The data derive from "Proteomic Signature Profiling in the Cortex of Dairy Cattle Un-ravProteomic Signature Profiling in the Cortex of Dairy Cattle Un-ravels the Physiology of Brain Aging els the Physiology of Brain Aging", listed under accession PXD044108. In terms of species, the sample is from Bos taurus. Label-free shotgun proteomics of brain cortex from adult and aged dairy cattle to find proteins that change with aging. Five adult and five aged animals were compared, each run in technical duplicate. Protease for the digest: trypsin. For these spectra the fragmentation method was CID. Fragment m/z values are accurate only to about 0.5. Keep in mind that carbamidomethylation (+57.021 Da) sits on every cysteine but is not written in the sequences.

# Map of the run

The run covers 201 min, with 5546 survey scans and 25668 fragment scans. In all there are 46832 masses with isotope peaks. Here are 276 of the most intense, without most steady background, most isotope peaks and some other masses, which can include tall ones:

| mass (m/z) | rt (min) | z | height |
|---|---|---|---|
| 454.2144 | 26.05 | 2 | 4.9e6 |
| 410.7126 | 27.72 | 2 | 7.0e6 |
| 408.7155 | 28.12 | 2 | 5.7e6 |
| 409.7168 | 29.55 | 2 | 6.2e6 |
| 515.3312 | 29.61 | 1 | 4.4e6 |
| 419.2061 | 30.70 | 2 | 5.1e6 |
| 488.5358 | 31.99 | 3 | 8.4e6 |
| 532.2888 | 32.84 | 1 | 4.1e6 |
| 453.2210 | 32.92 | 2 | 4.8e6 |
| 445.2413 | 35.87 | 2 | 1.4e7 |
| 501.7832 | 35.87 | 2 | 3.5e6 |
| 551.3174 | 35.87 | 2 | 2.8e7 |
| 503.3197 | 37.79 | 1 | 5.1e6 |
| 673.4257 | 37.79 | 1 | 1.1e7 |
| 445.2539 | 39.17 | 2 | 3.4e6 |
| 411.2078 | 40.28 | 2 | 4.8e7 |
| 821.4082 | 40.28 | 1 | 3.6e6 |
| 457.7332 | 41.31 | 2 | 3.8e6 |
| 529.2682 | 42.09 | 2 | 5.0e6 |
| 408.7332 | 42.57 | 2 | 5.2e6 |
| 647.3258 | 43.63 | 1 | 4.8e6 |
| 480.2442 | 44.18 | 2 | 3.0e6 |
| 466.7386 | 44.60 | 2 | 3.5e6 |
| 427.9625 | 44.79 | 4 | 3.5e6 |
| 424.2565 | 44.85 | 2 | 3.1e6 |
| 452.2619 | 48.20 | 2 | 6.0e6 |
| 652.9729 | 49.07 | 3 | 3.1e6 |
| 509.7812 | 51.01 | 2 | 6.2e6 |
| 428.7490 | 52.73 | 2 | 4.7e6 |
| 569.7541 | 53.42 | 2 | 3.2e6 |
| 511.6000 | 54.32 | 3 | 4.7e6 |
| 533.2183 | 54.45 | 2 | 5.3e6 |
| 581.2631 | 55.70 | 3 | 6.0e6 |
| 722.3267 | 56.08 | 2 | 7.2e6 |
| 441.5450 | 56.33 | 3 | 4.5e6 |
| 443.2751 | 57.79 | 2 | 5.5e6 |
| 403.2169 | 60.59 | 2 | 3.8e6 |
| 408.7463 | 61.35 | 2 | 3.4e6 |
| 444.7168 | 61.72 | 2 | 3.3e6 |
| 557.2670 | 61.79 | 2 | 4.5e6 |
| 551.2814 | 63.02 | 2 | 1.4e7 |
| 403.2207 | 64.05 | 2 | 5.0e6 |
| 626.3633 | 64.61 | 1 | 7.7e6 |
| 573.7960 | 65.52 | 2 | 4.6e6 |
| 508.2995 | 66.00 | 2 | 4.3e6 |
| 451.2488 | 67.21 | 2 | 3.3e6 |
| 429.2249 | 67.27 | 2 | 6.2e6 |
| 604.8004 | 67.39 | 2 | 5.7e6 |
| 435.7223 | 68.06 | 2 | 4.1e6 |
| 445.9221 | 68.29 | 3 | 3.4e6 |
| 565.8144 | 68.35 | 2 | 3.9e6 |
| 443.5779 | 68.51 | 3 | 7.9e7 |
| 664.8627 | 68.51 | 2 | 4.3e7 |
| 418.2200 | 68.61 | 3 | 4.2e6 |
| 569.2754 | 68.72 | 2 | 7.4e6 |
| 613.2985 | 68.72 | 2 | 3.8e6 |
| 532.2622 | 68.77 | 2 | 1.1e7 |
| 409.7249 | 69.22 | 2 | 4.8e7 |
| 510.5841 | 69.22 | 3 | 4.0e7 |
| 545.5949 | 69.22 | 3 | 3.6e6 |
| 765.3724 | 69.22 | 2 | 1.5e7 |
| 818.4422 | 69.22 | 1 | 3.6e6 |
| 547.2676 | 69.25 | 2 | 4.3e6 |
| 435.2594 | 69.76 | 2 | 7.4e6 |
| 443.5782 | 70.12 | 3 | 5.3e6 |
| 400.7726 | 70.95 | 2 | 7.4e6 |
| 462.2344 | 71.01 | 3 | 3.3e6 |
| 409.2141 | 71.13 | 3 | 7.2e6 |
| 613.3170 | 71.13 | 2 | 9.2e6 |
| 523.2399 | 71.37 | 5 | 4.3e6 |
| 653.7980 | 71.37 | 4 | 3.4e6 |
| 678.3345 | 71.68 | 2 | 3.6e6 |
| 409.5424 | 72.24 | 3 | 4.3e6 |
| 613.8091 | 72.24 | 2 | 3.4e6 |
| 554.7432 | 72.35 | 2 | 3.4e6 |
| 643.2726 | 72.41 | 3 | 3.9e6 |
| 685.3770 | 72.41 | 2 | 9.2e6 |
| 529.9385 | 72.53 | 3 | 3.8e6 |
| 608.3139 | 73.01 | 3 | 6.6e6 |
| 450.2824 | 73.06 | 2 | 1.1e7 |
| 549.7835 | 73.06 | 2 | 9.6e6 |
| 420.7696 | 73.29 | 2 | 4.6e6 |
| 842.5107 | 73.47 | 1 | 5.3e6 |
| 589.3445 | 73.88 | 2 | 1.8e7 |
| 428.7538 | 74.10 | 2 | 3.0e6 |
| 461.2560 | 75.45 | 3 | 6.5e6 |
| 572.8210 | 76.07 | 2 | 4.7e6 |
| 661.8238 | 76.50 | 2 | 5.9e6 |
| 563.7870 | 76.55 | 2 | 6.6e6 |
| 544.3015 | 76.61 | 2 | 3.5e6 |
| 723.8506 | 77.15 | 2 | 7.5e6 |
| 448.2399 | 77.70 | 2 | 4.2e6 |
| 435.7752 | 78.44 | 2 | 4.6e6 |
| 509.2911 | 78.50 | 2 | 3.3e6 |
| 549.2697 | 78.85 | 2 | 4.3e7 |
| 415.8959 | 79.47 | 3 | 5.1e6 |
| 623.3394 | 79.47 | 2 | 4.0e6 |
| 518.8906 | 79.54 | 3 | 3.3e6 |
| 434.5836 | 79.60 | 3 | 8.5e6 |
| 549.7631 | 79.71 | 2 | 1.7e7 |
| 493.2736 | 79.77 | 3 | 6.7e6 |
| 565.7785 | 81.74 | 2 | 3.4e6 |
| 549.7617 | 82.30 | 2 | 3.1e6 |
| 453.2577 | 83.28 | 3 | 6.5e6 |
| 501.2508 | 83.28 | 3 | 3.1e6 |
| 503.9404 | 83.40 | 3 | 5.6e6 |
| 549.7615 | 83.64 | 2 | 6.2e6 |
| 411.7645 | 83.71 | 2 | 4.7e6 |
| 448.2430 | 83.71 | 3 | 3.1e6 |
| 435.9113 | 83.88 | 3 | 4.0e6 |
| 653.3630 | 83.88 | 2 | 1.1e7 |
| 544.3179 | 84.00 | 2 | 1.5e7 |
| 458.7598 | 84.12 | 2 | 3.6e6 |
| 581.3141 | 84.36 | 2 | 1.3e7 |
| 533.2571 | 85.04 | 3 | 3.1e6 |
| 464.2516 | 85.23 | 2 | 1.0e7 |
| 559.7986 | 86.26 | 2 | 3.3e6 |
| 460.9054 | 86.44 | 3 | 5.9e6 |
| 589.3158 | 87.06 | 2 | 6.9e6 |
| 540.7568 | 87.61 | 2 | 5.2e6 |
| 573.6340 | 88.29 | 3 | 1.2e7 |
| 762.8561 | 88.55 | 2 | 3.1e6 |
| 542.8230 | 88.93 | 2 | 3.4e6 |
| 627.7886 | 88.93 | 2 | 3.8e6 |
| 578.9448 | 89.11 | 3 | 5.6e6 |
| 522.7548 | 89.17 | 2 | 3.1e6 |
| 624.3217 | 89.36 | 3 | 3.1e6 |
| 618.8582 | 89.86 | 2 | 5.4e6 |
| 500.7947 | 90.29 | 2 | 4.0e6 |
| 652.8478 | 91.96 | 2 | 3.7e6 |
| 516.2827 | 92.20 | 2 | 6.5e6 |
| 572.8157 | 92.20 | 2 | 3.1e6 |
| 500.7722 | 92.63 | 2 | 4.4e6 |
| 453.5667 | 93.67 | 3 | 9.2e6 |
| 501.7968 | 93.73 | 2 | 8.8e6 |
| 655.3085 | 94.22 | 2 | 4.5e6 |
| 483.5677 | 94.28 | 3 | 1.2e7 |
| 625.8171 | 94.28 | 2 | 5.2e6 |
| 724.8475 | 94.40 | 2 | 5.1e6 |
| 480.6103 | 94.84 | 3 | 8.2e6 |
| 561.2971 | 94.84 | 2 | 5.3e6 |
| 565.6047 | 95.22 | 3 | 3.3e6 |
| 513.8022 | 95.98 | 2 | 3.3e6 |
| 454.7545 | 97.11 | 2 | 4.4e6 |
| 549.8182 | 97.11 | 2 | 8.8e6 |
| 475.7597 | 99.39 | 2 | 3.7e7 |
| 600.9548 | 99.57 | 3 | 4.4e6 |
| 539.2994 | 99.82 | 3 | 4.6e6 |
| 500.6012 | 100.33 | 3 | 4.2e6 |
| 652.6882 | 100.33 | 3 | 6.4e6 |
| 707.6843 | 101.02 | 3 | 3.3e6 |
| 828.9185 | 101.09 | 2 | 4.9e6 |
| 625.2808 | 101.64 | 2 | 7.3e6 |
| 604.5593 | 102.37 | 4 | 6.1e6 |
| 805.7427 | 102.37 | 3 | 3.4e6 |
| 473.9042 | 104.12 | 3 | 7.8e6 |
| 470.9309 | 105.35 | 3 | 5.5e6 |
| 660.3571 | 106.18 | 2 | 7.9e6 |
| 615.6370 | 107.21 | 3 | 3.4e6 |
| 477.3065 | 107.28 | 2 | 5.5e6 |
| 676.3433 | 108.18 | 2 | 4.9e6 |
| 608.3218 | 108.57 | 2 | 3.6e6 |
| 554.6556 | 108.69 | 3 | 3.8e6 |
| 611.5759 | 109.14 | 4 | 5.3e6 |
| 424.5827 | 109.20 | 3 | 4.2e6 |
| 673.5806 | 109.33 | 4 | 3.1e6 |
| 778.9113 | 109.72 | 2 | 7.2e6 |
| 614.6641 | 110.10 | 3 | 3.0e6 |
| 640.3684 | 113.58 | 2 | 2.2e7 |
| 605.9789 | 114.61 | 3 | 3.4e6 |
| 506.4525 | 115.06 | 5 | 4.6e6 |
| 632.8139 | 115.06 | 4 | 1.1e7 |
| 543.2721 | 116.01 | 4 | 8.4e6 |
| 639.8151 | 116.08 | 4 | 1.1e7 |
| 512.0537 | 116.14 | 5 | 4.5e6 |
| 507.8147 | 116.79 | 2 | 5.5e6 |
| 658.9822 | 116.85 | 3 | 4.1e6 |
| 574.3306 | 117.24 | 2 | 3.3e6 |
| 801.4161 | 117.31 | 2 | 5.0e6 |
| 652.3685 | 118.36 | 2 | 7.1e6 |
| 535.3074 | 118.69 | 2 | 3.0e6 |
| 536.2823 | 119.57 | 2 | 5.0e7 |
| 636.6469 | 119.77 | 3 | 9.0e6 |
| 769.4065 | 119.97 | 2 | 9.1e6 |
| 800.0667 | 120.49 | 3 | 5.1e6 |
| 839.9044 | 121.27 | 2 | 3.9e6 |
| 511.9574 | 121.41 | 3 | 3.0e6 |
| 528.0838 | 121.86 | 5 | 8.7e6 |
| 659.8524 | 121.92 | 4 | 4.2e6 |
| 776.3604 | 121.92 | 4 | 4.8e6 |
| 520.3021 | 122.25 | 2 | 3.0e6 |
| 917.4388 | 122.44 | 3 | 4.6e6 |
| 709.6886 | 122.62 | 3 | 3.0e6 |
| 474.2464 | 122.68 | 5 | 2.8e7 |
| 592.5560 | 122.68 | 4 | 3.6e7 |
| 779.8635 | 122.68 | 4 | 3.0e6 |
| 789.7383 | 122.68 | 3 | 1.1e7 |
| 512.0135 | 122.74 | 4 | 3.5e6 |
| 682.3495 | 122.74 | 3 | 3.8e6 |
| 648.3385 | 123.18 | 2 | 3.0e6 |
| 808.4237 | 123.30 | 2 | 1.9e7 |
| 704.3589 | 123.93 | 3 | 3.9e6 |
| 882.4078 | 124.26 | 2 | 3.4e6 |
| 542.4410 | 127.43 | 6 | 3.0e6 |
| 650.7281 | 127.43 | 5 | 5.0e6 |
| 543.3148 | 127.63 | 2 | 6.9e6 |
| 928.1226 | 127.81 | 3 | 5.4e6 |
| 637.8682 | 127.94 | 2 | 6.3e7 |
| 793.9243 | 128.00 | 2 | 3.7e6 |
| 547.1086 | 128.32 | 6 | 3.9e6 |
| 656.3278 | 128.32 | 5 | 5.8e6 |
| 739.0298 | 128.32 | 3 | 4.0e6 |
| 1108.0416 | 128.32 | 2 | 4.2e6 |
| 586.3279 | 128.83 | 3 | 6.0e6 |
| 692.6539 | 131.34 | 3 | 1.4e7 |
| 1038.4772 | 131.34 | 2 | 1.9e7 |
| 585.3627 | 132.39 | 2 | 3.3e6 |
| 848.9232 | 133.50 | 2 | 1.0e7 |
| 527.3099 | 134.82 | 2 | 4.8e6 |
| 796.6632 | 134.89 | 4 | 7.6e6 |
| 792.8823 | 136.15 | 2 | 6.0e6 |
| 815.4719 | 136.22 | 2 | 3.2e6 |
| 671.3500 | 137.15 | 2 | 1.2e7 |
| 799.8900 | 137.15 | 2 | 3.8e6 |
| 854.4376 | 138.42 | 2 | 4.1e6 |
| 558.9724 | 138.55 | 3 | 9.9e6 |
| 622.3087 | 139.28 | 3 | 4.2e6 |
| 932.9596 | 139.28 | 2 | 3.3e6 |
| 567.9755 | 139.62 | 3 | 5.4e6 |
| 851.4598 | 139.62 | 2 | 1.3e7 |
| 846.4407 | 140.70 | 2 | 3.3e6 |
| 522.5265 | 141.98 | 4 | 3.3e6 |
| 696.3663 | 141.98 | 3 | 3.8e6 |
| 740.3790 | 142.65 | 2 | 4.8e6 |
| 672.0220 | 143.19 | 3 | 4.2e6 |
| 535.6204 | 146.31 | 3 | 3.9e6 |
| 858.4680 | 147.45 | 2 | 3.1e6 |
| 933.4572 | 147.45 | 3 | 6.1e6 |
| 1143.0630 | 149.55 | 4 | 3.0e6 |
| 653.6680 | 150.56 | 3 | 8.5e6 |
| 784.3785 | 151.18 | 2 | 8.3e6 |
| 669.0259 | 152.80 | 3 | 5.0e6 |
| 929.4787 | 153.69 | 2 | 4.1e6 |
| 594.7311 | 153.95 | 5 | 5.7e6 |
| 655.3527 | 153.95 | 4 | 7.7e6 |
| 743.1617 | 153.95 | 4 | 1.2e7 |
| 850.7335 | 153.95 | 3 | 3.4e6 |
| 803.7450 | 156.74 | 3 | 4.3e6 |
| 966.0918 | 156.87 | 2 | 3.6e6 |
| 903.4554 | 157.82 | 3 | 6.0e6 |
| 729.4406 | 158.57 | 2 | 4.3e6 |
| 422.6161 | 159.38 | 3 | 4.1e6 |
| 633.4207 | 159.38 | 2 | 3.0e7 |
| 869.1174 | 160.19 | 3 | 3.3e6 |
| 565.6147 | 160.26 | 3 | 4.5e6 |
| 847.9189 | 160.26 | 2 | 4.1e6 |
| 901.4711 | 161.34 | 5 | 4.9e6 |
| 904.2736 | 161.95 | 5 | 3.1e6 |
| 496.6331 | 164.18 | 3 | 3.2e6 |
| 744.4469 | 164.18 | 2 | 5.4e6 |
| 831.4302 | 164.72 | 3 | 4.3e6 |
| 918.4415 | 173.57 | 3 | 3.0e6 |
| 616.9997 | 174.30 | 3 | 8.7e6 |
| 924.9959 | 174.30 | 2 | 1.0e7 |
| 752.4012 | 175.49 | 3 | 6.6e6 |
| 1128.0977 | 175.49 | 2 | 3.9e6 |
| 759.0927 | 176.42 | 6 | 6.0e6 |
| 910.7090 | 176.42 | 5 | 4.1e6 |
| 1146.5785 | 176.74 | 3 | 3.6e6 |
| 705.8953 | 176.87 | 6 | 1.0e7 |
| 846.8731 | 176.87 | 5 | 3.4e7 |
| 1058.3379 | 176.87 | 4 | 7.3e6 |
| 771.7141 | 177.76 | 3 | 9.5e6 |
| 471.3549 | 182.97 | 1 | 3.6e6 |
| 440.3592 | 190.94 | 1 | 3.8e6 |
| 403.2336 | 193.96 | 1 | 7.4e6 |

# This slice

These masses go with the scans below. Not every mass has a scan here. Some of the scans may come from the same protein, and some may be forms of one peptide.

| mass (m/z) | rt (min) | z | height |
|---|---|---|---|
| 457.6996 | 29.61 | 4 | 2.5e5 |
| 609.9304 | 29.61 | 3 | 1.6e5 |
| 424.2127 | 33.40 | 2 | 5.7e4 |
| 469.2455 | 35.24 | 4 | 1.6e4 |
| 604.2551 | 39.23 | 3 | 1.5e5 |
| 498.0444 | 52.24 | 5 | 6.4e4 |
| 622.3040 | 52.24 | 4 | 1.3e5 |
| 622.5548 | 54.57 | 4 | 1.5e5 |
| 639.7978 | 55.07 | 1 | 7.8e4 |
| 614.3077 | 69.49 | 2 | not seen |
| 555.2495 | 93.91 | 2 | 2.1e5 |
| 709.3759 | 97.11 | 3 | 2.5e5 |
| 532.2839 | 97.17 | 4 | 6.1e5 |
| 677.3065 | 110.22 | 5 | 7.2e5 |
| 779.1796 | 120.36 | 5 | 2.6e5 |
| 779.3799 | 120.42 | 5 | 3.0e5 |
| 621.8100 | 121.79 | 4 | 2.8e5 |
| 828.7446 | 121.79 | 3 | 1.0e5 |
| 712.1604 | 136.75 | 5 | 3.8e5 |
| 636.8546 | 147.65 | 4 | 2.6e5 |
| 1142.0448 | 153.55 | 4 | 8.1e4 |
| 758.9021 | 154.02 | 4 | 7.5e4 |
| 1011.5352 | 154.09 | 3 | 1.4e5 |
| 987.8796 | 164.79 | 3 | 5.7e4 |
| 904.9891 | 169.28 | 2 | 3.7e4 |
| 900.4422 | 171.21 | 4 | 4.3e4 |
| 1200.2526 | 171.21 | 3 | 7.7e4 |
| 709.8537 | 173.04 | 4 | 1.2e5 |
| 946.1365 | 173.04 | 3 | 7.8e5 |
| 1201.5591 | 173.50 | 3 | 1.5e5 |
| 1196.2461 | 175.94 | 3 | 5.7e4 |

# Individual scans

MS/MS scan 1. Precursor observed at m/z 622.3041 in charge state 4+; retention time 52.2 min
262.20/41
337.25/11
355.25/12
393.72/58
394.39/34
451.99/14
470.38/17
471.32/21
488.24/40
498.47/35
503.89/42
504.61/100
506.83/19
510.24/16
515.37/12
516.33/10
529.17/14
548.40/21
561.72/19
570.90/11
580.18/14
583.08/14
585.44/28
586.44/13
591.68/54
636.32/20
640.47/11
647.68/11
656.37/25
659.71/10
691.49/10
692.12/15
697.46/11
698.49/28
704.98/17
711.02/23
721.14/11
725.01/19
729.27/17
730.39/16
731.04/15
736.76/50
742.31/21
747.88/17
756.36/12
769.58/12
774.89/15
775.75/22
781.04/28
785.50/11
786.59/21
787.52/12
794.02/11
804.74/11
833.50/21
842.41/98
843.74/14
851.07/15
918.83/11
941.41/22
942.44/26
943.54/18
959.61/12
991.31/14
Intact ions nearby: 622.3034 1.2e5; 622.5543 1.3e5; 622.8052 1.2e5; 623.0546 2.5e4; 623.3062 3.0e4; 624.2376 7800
Peak labels: 262.20 y2+ | 393.72 y7++ | 488.24 y4+ | 580.18 y10++ | 591.68 y15+++ | 636.32 y11++ | 697.46 b6-H2O+ | 729.27 y6+ or b12++ | 786.59 y7+ or y20+++ | 851.07 b14++ | 941.41 b8-H2O+ | 942.44 b8-NH3+ | 943.54 b8-NH3+ M+1
Sequence: EVEKNDEDQKIEQDGIKPEDK
Confidence in the match: almost certain
Protein: Neuromodulin (GAP43, P06836) (or a close relative)

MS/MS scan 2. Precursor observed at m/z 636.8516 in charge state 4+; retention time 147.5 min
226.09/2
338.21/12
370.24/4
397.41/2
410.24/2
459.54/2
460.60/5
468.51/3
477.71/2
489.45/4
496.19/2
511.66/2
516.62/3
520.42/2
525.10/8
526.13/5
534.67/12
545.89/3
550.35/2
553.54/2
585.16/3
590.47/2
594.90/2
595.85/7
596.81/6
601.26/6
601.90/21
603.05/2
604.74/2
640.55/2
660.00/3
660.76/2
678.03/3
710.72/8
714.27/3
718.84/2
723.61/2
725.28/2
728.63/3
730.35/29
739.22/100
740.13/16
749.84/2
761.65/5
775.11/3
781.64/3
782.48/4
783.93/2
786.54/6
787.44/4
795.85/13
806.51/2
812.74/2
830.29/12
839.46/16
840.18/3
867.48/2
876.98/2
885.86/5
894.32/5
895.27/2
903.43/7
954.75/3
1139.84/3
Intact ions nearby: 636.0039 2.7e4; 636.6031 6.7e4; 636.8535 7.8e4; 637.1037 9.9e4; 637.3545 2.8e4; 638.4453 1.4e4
Peak labels: 226.09 b2-H2O+ | 338.21 y2+ | 534.67 b10++ | 550.35 y4+ | 640.55 b6+ | 660.00 y11++ | 678.03 b13++ | 739.22 y13++ | 795.85 y14++ | 830.29 y15-H2O++ or y15-NH3++ | 867.48 b8+
Sequence: DKPVTVVQSIGTEVIGTLRPDYR picked at isotope +1
Confidence in the match: less likely
Protein: Hepatic and glial cell adhesion molecule (HEPACAM, A4FUY1), if the peptide is right

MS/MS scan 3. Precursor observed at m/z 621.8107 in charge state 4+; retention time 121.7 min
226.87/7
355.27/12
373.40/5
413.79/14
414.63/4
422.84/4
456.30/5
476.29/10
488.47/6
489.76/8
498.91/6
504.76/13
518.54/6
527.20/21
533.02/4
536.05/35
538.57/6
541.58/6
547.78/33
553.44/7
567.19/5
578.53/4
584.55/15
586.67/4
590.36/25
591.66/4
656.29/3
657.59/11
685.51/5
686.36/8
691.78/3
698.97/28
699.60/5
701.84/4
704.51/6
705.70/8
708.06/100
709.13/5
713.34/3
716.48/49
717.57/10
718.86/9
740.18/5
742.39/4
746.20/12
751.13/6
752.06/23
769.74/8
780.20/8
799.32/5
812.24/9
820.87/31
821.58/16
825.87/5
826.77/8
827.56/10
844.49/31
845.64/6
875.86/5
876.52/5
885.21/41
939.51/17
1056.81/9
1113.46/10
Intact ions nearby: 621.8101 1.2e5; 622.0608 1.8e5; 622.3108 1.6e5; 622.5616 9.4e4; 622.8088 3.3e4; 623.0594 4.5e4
Peak labels: 355.27 y3-H2O+ | 373.40 y3+ | 413.79 b8++ | 422.84 y7++ | 488.47 y4+ | 504.76 b14+++ | 536.05 y9++ | 547.78 b15+++ | 567.19 b5+ | 590.36 b16+++ | 657.59 b12++ | 698.97 b13-H2O++ or b19-H2O+++ | 708.06 b13++ | 716.48 y6+ | 717.57 y6+ M+1 | 718.86 y19+++ | 752.06 y20+++ | 820.87 b15++ | 827.56 y7-NH3+ | 844.49 y7+ | 845.64 y7+ M+1 | 885.21 b16++ | 939.51 b9+ | 1056.81 b19++ | 1113.46 b20++
Sequence: ACVVHGSDLKDMTPEQLDDILK
Confidence in the match: almost certain
Protein: Sodium/potassium-transporting ATPase subunit alpha-1 (ATP1A1, Q08DA1)

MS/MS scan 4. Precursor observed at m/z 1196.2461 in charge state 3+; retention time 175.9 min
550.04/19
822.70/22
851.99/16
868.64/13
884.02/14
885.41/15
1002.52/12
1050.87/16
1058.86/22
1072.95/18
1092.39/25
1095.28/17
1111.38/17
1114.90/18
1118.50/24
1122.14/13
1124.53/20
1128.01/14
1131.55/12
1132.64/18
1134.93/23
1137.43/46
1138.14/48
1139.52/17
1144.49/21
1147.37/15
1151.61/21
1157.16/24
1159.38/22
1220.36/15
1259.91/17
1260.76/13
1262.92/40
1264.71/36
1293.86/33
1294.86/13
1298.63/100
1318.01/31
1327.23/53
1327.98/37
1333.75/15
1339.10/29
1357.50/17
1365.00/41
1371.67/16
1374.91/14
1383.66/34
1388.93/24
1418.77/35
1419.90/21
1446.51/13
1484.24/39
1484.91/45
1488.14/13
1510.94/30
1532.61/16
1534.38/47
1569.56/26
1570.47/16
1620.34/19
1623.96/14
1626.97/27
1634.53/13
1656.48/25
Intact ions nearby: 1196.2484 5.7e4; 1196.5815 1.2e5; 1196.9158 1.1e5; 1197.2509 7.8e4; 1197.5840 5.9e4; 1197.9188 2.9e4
Peak labels: -
Sequence: no reliable match

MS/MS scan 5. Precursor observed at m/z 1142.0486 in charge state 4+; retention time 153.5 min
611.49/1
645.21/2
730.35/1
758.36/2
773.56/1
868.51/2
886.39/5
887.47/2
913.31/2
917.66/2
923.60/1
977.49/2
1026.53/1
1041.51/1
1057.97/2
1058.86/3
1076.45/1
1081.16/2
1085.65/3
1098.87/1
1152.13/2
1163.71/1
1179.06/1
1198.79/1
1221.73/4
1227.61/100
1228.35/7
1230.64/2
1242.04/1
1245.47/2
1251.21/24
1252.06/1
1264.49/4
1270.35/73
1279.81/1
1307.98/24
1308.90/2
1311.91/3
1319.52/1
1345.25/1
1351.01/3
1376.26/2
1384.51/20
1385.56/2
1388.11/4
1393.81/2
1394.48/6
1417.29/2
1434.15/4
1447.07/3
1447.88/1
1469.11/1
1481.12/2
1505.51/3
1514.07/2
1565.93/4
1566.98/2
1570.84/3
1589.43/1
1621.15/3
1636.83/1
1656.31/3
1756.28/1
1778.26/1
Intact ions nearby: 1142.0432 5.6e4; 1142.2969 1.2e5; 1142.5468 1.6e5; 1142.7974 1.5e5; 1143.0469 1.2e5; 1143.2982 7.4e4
Peak labels: 758.36 b6+ | 886.39 b8+ | 887.47 b8+ M+1 | 1227.61 y34+++ or a12+ | 1251.21 y35+++ | 1270.35 y36+++ or y23-H2O++ | 1307.98 y37+++ | 1384.51 y25++ | 1393.81 y39+++ | 1447.07 y40+++ | 1565.93 y14+ | 1566.98 y14+ M+1 | 1570.84 y28++
Sequence: ILCEELGAPANSAVNCVPLEDFGGHHPDPNLTYAADLVETMK
Confidence in the match: highly likely

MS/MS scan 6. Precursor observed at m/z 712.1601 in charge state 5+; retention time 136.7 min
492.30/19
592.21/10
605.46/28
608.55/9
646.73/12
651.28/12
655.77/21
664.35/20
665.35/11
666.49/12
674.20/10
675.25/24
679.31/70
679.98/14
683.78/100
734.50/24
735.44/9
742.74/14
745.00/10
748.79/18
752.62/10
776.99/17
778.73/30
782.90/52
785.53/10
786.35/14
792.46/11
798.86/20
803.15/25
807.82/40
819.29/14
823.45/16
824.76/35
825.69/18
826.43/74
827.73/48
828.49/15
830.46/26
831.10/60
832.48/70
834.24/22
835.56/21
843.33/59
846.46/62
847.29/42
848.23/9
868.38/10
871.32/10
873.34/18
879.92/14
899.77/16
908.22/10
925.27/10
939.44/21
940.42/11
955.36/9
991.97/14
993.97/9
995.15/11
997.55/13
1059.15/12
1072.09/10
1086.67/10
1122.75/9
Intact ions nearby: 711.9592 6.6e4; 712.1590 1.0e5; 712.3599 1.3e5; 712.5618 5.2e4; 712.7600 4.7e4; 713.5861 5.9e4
Peak labels: 492.30 y4+ | 605.46 y5+ | 734.50 y6+ | 735.44 y6+ M+1 | 826.43 b8+ | 835.56 y7+ | 879.92 b16++ | 899.77 y15++ | 939.44 b9+ | 940.42 b9+ M+1 | 993.97 b18++ | 1086.67 y9+
Sequence: ACVVHGSDLKDMTSEQLDEILKNHTEIVFAR picked at isotope +1
Confidence in the match: more likely than not
Protein: Sodium/potassium-transporting ATPase subunit alpha-2 (ATP1A2, A2VDL6), if the peptide is right

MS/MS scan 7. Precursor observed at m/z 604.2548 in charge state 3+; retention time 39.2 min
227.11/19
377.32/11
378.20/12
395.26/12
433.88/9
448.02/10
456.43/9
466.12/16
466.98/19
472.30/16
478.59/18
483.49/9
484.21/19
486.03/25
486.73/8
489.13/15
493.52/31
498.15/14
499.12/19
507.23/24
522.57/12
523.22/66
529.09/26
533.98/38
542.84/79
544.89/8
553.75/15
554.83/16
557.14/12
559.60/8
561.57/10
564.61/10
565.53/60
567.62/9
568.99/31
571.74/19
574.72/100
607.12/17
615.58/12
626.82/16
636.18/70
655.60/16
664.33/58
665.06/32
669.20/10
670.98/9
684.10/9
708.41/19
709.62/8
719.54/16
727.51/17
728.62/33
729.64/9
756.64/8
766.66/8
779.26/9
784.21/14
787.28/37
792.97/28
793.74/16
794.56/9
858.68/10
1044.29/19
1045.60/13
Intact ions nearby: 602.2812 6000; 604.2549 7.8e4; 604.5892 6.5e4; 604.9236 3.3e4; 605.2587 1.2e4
Peak labels: 227.11 y2+ or b2+ | 478.59 y8++ | 484.21 y4+ | 486.03 b13+++ or y13+++ | 529.09 y14+++ or b14+++ | 542.84 y9++ | 574.72 b15+++ | 607.12 b11++ or y10++ | 636.18 y11++ | 664.33 b12++ | 728.62 y13++ or b13++ | 792.97 y14++ or b14++
Sequence: (pyro)-QDEGKGEEREADQEHA
Confidence in the match: almost certain
Protein: Neuromodulin (GAP43, P06836)

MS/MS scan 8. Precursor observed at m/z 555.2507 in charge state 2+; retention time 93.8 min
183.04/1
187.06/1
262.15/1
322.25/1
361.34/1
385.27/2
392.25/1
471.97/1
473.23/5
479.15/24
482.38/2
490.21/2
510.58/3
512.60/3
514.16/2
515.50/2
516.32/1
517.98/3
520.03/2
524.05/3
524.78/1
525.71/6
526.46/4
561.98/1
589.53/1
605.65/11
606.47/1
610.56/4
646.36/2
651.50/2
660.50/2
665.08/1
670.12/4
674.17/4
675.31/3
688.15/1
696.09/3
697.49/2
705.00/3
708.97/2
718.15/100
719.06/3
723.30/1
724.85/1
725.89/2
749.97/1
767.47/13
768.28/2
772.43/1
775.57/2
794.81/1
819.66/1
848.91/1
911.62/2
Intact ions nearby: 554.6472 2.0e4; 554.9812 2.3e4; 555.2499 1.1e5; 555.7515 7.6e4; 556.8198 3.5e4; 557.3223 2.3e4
Peak labels: 490.21 b5+ | 718.15 b7+ | 719.06 b7+ M+1
Sequence: SSVSEDLGCR
Confidence in the match: highly likely
Protein: GTPase activating Rap/RanGAP domain like 3 (GARNL3, A0AAA9TZJ0)

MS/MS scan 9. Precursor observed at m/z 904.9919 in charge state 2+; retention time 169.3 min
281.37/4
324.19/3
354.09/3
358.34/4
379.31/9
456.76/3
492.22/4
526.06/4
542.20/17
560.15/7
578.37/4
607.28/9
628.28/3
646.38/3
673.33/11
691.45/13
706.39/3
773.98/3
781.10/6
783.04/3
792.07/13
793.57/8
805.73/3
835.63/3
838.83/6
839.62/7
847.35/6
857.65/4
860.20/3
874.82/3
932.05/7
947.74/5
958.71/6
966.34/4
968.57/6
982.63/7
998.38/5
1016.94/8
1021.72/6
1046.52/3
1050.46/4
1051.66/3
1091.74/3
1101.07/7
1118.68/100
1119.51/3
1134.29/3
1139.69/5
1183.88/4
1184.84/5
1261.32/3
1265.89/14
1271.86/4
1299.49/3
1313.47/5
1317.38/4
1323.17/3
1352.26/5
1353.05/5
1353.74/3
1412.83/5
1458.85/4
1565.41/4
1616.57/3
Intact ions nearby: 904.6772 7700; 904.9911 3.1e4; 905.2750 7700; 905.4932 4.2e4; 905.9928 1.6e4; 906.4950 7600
Peak labels: 379.31 y3+ | 560.15 y10++ | 607.28 y5+ | 673.33 b6-H2O+ | 691.45 b6+ | 706.39 y6+ | 792.07 y14++ | 793.57 y7+ | 1021.72 y9+ | 1118.68 y10+ | 1119.51 y10+ M+1 | 1184.84 b11-H2O+ | 1265.89 y11+ | 1412.83 b13-H2O+
Sequence: IIVMSFPLDSVDIGFR
Confidence in the match: highly likely
Protein: Auxilin (DNAJC6, Q27974)

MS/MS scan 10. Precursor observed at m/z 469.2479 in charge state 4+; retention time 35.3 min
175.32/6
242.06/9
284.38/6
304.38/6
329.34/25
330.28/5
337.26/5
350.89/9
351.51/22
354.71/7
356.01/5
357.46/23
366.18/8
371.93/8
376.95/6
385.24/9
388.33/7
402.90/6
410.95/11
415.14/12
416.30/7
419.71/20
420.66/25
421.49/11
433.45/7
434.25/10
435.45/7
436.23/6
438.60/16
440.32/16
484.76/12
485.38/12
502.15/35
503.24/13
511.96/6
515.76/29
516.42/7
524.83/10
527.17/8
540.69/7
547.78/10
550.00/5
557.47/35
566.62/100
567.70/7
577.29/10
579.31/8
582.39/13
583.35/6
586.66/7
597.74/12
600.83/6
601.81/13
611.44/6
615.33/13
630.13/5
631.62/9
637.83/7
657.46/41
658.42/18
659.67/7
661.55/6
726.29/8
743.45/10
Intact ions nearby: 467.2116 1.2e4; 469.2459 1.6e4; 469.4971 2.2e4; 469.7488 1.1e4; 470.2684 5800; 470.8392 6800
Peak labels: 329.34 y6++ | 388.33 y3+ | 502.15 b4+ | 503.24 y4+ | 515.76 y10++ | 557.47 y11-H2O++ | 566.62 y11++ | 615.33 b5+ | 657.46 y6+ | 658.42 y6+ M+1 | 743.45 b6+
Sequence: KEEDIKTTSGKPGDNVR
Confidence in the match: almost certain
Protein: Succinyl-CoA:3-ketoacid-coenzyme A transferase (OXCT1, Q24JZ7)

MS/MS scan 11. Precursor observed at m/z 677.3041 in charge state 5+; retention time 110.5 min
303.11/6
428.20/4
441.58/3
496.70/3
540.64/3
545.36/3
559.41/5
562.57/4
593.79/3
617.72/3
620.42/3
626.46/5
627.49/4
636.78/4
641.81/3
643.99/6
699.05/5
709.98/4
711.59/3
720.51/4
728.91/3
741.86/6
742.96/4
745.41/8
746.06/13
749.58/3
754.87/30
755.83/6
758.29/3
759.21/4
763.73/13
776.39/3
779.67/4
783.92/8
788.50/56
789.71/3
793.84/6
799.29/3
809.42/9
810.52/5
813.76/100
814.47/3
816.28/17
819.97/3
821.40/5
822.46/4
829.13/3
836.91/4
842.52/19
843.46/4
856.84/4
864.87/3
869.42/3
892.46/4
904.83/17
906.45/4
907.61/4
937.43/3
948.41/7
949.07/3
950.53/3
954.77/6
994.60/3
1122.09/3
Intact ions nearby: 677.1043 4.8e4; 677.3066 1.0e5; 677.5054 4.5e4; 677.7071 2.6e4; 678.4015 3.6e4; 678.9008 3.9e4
Peak labels: 303.11 y2+ | 821.40 y15++ | 842.52 y22+++ | 904.83 y23+++
Sequence: MTVAHMWFDNQIHEADTTEDQSGATFDKR picked at isotope +1
Confidence in the match: about even
Alternative assignments: MTVAHMWFDN(deam)QIHEADTTEDQSGATFDKR [less likely]; MTVAHMWFDNQIHEADTTEDQ(deam)SGATFDKR [less likely]
Protein: Sodium/potassium-transporting ATPase subunit alpha-2 (ATP1A2, A2VDL6), if the peptide is right

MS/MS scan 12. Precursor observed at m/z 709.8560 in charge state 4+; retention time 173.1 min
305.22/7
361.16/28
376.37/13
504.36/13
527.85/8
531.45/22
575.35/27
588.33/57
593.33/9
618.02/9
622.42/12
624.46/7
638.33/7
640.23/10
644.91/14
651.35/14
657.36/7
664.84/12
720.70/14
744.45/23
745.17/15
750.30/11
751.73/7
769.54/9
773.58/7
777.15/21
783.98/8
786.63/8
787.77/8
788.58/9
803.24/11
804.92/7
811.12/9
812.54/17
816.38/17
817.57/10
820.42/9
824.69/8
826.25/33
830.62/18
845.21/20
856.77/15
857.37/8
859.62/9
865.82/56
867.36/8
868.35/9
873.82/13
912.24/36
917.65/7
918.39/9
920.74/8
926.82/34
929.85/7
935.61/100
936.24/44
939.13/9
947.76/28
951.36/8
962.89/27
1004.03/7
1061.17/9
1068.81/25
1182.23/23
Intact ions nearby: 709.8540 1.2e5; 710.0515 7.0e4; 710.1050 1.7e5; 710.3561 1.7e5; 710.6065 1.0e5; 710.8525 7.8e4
Peak labels: 361.16 y3+ | 531.45 y5+ | 588.33 y6+ | 773.58 b13++ | 783.98 y14++ | 812.54 y8-H2O+ | 830.62 y8+ or b14++ | 865.82 y23+++ or b15++ | 947.76 b16++ | 1004.03 b17++ | 1068.81 b18++ | 1182.23 b21++
Sequence: EIPLDKEMQDAFQNAYLELGGLGER
Confidence in the match: highly likely
Protein: Sodium/potassium-transporting ATPase subunit alpha-2 (ATP1A2, A2VDL6)

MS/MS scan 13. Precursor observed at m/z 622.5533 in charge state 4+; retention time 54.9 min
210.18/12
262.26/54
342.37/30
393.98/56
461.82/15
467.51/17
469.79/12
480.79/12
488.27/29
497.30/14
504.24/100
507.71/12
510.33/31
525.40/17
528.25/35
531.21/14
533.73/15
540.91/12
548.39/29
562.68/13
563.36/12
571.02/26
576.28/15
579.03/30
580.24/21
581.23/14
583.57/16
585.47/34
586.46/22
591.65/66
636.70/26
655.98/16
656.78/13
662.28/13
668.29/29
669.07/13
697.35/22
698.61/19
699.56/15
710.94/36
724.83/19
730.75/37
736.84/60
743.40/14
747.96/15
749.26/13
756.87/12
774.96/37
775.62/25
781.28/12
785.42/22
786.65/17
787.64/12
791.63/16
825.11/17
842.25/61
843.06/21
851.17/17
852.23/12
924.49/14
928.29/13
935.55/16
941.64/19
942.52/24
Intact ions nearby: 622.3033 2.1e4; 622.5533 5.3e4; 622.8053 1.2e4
Peak labels: 262.26 y2+ | 393.98 y7++ | 488.27 y4+ | 510.33 y13+++ | 591.65 y15+++ | 697.35 b6-H2O+ | 710.94 y18+++
Sequence: EVEKNDEDQKIEQ(deam)DGIKPEDK
Confidence in the match: less likely
Alternative assignments: EVEKN(deam)DEDQKIEQDGIKPEDK [less likely]; EVEKNDEDQKIEQDGIKPEDK picked at isotope +1 [less likely]; EVEKNDEDQ(deam)KIEQDGIKPEDK [less likely]
Protein: Neuromodulin (GAP43, P06836) (or a close relative)

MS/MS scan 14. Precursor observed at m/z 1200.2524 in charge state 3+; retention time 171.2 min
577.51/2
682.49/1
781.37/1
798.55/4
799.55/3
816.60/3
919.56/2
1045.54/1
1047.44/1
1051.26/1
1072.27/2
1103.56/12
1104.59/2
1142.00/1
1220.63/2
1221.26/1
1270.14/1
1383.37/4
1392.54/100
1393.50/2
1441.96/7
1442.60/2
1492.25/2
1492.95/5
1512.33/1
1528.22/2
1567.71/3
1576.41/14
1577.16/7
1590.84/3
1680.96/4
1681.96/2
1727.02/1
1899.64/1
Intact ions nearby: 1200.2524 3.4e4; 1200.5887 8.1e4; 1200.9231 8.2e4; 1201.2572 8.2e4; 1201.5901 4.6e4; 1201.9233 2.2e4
Peak labels: 798.55 b8-H2O+ | 816.60 b8+ | 1103.56 y9+ | 1104.59 y9+ M+1 | 1383.37 y24-H2O++ | 1392.54 y24++ | 1441.96 y25++ | 1528.22 y27++ | 1576.41 y28++ | 1590.84 y13+
Sequence: IGYNPATVPFVPISGWHGDNMLEPSPNMPWFK
Confidence in the match: highly likely
Protein: Elongation factor 1-alpha 2 (EEF1A2, Q32PH8)

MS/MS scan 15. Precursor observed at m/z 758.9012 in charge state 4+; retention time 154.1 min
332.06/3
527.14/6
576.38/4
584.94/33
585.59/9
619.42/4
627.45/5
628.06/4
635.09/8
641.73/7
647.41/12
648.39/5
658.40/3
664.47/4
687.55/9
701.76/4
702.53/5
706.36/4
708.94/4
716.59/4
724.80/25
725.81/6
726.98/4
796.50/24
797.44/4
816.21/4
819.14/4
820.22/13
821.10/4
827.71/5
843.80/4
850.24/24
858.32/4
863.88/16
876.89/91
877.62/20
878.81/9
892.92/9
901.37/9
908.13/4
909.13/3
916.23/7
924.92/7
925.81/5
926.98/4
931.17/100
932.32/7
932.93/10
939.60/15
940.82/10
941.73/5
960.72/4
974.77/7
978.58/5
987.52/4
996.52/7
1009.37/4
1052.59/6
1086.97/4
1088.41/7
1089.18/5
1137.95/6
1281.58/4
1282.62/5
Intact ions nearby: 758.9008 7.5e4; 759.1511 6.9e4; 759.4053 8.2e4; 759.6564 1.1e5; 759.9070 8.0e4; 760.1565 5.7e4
Peak labels: 332.06 b3+ | 576.38 b5+ | 584.94 y16+++ or y11++ | 647.41 b6+ | 648.39 b6+ M+1 | 724.80 y19+++ | 796.50 y7-H2O+ or y21+++ | 863.88 y23+++ | 876.89 y16++ | 901.37 y24+++ | 932.93 b16++ | 1052.59 y10-NH3+ | 1281.58 b11+
Sequence: AFLLMASQYQQPQENDVAALLKPISEK
Confidence in the match: highly likely
Protein: Adenylyl cyclase-associated protein (CAP2, A0A3Q1MG38)

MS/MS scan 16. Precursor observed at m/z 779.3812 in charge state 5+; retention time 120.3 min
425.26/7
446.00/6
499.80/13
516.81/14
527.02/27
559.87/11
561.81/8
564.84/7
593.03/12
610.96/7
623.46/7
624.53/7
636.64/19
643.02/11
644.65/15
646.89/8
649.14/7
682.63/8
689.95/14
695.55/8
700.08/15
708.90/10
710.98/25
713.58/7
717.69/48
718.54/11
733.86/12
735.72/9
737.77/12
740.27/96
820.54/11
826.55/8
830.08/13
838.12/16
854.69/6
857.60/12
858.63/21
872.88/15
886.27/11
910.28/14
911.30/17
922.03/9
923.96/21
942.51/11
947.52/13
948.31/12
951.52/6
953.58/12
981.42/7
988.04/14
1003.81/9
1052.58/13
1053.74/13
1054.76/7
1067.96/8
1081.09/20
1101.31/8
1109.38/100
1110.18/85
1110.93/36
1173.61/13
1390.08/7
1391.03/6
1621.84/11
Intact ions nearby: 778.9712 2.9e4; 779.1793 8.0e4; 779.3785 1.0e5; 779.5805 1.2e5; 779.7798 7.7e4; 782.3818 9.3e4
Peak labels: 527.02 b11++ | 610.96 b13++ | 695.55 y13++ | 717.69 b15++ | 740.27 y8+ | 838.12 b17++ | 942.51 b27+++ | 947.52 y10-H2O+ or y27+++ | 951.52 b10+ | 953.58 y18++ | 1052.58 b11+ | 1101.31 b23++ | 1109.38 y21++
Sequence: SPSPTVHASSTPAVNIQPDVSGAWDWHTKPGGFGMGSK picked at isotope +2
Confidence in the match: more likely than not
Alternative assignments: SPSPTVHASSTPAVN(deam)IQPDVSGAWDWHTKPGGFGMGSK picked at isotope +1 [less likely]; SPSPTVHASSTPAVNIQ(deam)PDVSGAWDWHTKPGGFGMGSK picked at isotope +1 [less likely]
Protein: Auxilin (DNAJC6, Q27974)

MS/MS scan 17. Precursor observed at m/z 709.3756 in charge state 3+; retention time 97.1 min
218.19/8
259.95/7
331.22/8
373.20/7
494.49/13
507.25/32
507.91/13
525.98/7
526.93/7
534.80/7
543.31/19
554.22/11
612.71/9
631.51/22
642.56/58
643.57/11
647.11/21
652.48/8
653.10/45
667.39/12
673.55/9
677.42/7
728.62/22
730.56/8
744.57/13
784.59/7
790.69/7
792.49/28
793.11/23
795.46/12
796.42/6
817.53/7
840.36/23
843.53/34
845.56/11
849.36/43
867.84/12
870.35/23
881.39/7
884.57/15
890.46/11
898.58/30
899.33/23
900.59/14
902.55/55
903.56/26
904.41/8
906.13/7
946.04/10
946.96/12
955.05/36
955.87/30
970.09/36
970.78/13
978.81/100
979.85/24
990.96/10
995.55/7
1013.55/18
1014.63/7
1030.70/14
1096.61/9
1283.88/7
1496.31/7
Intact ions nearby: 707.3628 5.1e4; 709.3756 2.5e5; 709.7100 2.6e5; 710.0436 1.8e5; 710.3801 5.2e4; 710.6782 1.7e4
Peak labels: 218.19 y2+ | 331.22 b3+ | 494.49 y4+ | 543.31 b5+ | 631.51 y5+ | 642.56 y12++ | 653.10 y18+++ | 728.62 y14++ or b7+ | 744.57 y6+ | 792.49 y15++ | 843.53 b8+ | 845.56 y7+ | 849.36 y16++ | 884.57 y8-H2O+ | 890.46 b17++ | 898.58 y17++ | 900.59 b9+ | 902.55 y8+ | 903.56 y8+ M+1 | 946.04 b18-H2O++ | 955.05 b18++ | 978.81 y18++ | 990.96 b19++ | 1013.55 y9-NH3+ | 1014.63 y9-NH3+ M+1 | 1030.70 y9+ | 1096.61 b11+ | 1283.88 y12+
Sequence: AVCVLKGDGPVQGTIHFEAK
Confidence in the match: almost certain
Protein: Superoxide dismutase [Cu-Zn] (SOD1, P00442)

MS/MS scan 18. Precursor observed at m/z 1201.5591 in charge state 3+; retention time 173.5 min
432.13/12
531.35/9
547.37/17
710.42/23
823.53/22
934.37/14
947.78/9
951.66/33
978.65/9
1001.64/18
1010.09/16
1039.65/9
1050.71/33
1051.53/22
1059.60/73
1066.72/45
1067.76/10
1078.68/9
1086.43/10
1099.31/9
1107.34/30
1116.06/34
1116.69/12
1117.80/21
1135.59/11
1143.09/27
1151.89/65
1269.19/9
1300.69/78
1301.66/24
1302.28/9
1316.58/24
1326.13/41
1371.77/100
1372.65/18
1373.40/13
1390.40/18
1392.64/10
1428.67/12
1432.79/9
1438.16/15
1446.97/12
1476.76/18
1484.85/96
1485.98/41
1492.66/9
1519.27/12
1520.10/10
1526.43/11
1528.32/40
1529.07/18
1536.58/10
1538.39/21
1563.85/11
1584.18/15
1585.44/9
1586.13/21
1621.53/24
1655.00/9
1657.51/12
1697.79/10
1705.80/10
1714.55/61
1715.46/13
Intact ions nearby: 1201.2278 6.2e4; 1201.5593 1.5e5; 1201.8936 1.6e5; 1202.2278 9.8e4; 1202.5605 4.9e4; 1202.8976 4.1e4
Peak labels: 547.37 y4+ | 710.42 y5+ | 823.53 y6+ | 951.66 y7+ | 1010.09 b17++ | 1050.71 b18-H2O++ | 1059.60 b18++ | 1066.72 y8+ | 1067.76 y8+ M+1 | 1107.34 b19-H2O++ | 1116.06 b19++ | 1151.89 b20++ | 1300.69 y10+ | 1301.66 y10+ M+1 | 1316.58 b11+ | 1326.13 b23++ | 1371.77 y11+ | 1372.65 y11+ M+1 | 1390.40 b24++ | 1446.97 b25++ | 1476.76 b12+ | 1484.85 y12+ | 1485.98 y12+ M+1 | 1519.27 b26-H2O++ | 1528.32 b26++ | 1586.13 b27++ | 1621.53 b28++ | 1655.00 y14+ | 1714.55 b29++
Sequence: YNLNFHEAQQACLDQDAVIASFDQLYDAWR picked at isotope +1
Confidence in the match: highly likely
Protein: Hyaluronan and proteoglycan link protein 1 (HAPLN1, P55252)

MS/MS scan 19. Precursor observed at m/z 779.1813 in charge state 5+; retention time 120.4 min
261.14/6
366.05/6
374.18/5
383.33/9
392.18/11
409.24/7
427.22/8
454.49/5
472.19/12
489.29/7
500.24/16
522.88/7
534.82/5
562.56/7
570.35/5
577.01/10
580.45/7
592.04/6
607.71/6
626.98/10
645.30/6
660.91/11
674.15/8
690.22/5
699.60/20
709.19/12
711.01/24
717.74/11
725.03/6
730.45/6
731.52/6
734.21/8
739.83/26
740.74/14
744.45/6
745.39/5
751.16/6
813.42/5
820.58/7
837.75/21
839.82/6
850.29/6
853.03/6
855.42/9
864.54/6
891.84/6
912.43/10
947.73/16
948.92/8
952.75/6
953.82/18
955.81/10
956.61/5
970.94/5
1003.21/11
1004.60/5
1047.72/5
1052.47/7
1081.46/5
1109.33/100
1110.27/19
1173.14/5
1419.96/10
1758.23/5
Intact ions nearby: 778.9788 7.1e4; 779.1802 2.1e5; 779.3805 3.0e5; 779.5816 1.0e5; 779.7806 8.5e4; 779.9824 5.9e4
Peak labels: 717.74 b15++ | 739.83 y21+++ | 864.54 b9+ | 953.82 y18++ | 1003.21 y19++ | 1052.47 b11+ | 1109.33 y21++ | 1173.14 y22++ | 1419.96 y27++
Sequence: SPSPTVHASSTPAVNIQPDVSGAWDWHTKPGGFGMGSK picked at isotope +1
Confidence in the match: about even
Protein: Auxilin (DNAJC6, Q27974), if the peptide is right

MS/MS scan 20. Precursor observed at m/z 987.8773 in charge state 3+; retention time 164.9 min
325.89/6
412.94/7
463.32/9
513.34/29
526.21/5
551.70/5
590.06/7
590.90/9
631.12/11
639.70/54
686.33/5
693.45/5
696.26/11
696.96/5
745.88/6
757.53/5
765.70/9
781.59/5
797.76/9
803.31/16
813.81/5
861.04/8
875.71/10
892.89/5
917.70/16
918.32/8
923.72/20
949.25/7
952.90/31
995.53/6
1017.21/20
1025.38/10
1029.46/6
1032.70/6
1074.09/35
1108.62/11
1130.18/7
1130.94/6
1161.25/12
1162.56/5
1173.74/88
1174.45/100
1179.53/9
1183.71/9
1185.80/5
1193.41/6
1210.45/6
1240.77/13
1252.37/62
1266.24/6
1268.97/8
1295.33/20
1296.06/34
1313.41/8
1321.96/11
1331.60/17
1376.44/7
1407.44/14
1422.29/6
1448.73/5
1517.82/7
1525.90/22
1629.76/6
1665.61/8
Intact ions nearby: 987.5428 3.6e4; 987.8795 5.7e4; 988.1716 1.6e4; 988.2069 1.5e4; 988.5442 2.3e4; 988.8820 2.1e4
Peak labels: 513.34 y4+ | 590.90 y10++ | 639.70 y11++ | 696.26 y12++ | 803.31 y14++ | 952.90 y17++ | 1017.21 y18++ | 1029.46 a11+ | 1074.09 y19++ | 1130.18 y20++ | 1162.56 y10-H2O+ | 1173.74 y21++ | 1295.33 y24++ | 1321.96 y25-H2O++ | 1407.44 y27-H2O++
Sequence: EGNASGVSLLEALDTILPPTRPTDKPLR picked at isotope +1
Confidence in the match: less likely
Alternative assignments: EGN(deam)ASGVSLLEALDTILPPTRPTDKPLR [less likely]; EGNASGVSLLEALDTILPPTR(cit)PTDKPLR [less likely]
Protein: Elongation factor 1-alpha 2 (EEF1A2, Q32PH8), if the peptide is right

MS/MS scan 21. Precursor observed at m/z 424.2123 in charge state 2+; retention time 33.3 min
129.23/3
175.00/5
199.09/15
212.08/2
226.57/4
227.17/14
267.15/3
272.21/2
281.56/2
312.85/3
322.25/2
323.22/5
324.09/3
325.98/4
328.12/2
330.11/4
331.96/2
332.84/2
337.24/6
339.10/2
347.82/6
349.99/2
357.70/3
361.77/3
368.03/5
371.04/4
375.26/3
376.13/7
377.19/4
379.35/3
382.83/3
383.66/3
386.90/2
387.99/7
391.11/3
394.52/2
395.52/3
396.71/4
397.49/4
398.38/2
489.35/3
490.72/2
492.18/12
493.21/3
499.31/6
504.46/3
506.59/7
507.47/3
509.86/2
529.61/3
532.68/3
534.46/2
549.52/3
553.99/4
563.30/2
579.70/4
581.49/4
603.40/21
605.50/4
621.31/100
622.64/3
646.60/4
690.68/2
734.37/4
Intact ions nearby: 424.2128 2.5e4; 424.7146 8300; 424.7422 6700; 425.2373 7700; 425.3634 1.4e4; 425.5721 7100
Peak labels: 199.09 a2+ | 227.17 b2+ | 328.12 a3+ | 377.19 y3+ | 492.18 y4+ | 493.21 y4+ M+1 | 621.31 y5+ | 734.37 y6+
Sequence: IIEDSDR
Confidence in the match: almost certain
Protein: A-kinase anchor protein 5 (AKAP5, P24275)

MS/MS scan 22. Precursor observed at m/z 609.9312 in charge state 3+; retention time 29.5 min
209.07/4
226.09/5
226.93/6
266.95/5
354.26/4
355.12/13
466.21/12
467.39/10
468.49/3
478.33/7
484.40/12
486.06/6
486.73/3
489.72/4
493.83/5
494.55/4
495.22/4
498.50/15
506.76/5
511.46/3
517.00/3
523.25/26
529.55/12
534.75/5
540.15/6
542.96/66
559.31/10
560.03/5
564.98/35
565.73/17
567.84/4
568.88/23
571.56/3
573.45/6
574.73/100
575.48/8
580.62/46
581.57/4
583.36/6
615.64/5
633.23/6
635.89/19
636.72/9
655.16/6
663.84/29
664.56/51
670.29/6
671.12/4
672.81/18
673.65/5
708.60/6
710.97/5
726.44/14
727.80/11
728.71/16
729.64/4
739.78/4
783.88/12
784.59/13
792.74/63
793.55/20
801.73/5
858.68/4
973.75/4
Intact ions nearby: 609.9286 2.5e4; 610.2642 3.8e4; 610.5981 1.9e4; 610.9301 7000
Compared with scan 7, this peptide measures about 17.03 Da heavier. The peaks in common include that scan's y4+, y8++, y9++ and y11++. Moved by the same mass, divided by the ion's charge: scan 7's b12++ to 672.81, b15+++ to 580.62.
Peak labels: 209.07 y2-H2O+ | 226.09 b2-H2O+ | 355.12 b3-H2O+ | 466.21 y4-H2O+ | 478.33 y8++ | 484.40 y4+ | 542.96 y9++ | 580.62 b15+++ | 635.89 y11++ | 663.84 b12-H2O++ | 670.29 y6+ | 672.81 b12++ | 726.44 b7-H2O+ | 728.71 y13++ | 783.88 y14-H2O++ | 792.74 y14++
Sequence: QDEGKGEEREADQEHA
Confidence in the match: almost certain
Protein: Neuromodulin (GAP43, P06836)

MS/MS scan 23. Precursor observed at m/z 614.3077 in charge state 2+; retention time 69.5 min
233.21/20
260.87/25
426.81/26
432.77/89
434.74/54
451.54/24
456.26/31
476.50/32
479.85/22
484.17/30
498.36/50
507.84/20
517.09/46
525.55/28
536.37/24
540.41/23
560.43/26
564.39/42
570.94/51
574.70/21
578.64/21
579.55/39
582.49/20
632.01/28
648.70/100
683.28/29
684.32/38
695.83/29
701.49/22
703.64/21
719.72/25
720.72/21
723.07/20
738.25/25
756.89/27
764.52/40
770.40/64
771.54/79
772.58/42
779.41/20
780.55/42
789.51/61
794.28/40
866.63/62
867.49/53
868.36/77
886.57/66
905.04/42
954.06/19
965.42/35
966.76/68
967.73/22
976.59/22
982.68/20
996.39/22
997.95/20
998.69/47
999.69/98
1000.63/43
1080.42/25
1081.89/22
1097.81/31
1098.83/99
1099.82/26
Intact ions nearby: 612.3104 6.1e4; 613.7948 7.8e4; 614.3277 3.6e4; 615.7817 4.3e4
Peak labels: -
Sequence: unidentified

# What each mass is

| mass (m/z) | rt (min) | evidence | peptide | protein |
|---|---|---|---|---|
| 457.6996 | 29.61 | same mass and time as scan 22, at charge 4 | QDEGKGEEREADQEHA | GAP43 |
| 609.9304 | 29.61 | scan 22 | QDEGKGEEREADQEHA | GAP43 |
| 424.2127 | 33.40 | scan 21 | IIEDSDR | AKAP5 |
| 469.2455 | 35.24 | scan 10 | KEEDIKTTSGKPGDNVR | OXCT1 |
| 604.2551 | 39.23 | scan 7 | (pyro)-QDEGKGEEREADQEHA | GAP43 |
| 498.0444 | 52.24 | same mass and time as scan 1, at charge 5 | EVEKNDEDQKIEQDGIKPEDK | GAP43 (or a close relative) |
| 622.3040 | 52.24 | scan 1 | EVEKNDEDQKIEQDGIKPEDK | GAP43 (or a close relative) |
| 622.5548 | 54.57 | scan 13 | EVEKNDEDQKIEQ(deam)DGIKPEDK (modification uncertain) | GAP43 (or a close relative) |
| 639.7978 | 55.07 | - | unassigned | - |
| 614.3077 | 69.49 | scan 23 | unassigned | - |
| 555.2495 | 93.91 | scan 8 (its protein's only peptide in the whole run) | SSVSEDLGCR | GARNL3 (rests on one peptide) |
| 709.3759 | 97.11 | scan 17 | AVCVLKGDGPVQGTIHFEAK | SOD1 |
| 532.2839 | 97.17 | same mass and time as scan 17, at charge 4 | AVCVLKGDGPVQGTIHFEAK | SOD1 |
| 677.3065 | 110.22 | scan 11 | MTVAHMWFDNQIHEADTTEDQSGATFDKR picked at isotope +1 (only a guess) | ATP1A2, if the peptide is right |
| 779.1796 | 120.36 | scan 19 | SPSPTVHASSTPAVNIQPDVSGAWDWHTKPGGFGMGSK picked at isotope +1 (uncertain) | DNAJC6, if the peptide is right |
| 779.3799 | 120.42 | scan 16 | SPSPTVHASSTPAVNIQPDVSGAWDWHTKPGGFGMGSK picked at isotope +2 (uncertain) | DNAJC6 |
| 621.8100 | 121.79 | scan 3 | ACVVHGSDLKDMTPEQLDDILK | ATP1A1 |
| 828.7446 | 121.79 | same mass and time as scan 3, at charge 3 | ACVVHGSDLKDMTPEQLDDILK | ATP1A1 |
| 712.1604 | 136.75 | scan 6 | ACVVHGSDLKDMTSEQLDEILKNHTEIVFAR picked at isotope +1 (uncertain) | ATP1A2, if the peptide is right |
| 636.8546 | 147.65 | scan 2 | DKPVTVVQSIGTEVIGTLRPDYR picked at isotope +1 (only a guess) | HEPACAM, if the peptide is right |
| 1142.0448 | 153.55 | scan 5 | ILCEELGAPANSAVNCVPLEDFGGHHPDPNLTYAADLVETMK | - |
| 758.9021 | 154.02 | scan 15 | AFLLMASQYQQPQENDVAALLKPISEK | CAP2 |
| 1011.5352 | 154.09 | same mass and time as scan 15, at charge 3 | AFLLMASQYQQPQENDVAALLKPISEK | CAP2 |
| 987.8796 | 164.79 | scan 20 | EGNASGVSLLEALDTILPPTRPTDKPLR picked at isotope +1 (only a guess) | EEF1A2, if the peptide is right |
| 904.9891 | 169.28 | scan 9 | IIVMSFPLDSVDIGFR | DNAJC6 |
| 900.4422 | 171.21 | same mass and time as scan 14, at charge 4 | IGYNPATVPFVPISGWHGDNMLEPSPNMPWFK | EEF1A2 |
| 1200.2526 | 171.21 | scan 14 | IGYNPATVPFVPISGWHGDNMLEPSPNMPWFK | EEF1A2 |
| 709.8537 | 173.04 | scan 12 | EIPLDKEMQDAFQNAYLELGGLGER | ATP1A2 |
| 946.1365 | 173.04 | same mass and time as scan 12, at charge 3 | EIPLDKEMQDAFQNAYLELGGLGER | ATP1A2 |
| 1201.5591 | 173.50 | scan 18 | YNLNFHEAQQACLDQDAVIASFDQLYDAWR picked at isotope +1 | HAPLN1 |
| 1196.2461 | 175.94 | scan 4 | unassigned | - |

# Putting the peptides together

- Scans 1, 7, 13 and 22: 2 peptides of Neuromodulin (GAP43, P06836). These scans cover residues 10-30 and 227-242 of its 242 residues. 1 of the peptides could also come from a close relative.
- Scans 9 and 16: 2 peptides of Auxilin (DNAJC6, Q27974). These scans cover residues 70-85 and 613-650 of its 910 residues. Scan 19 may belong here too.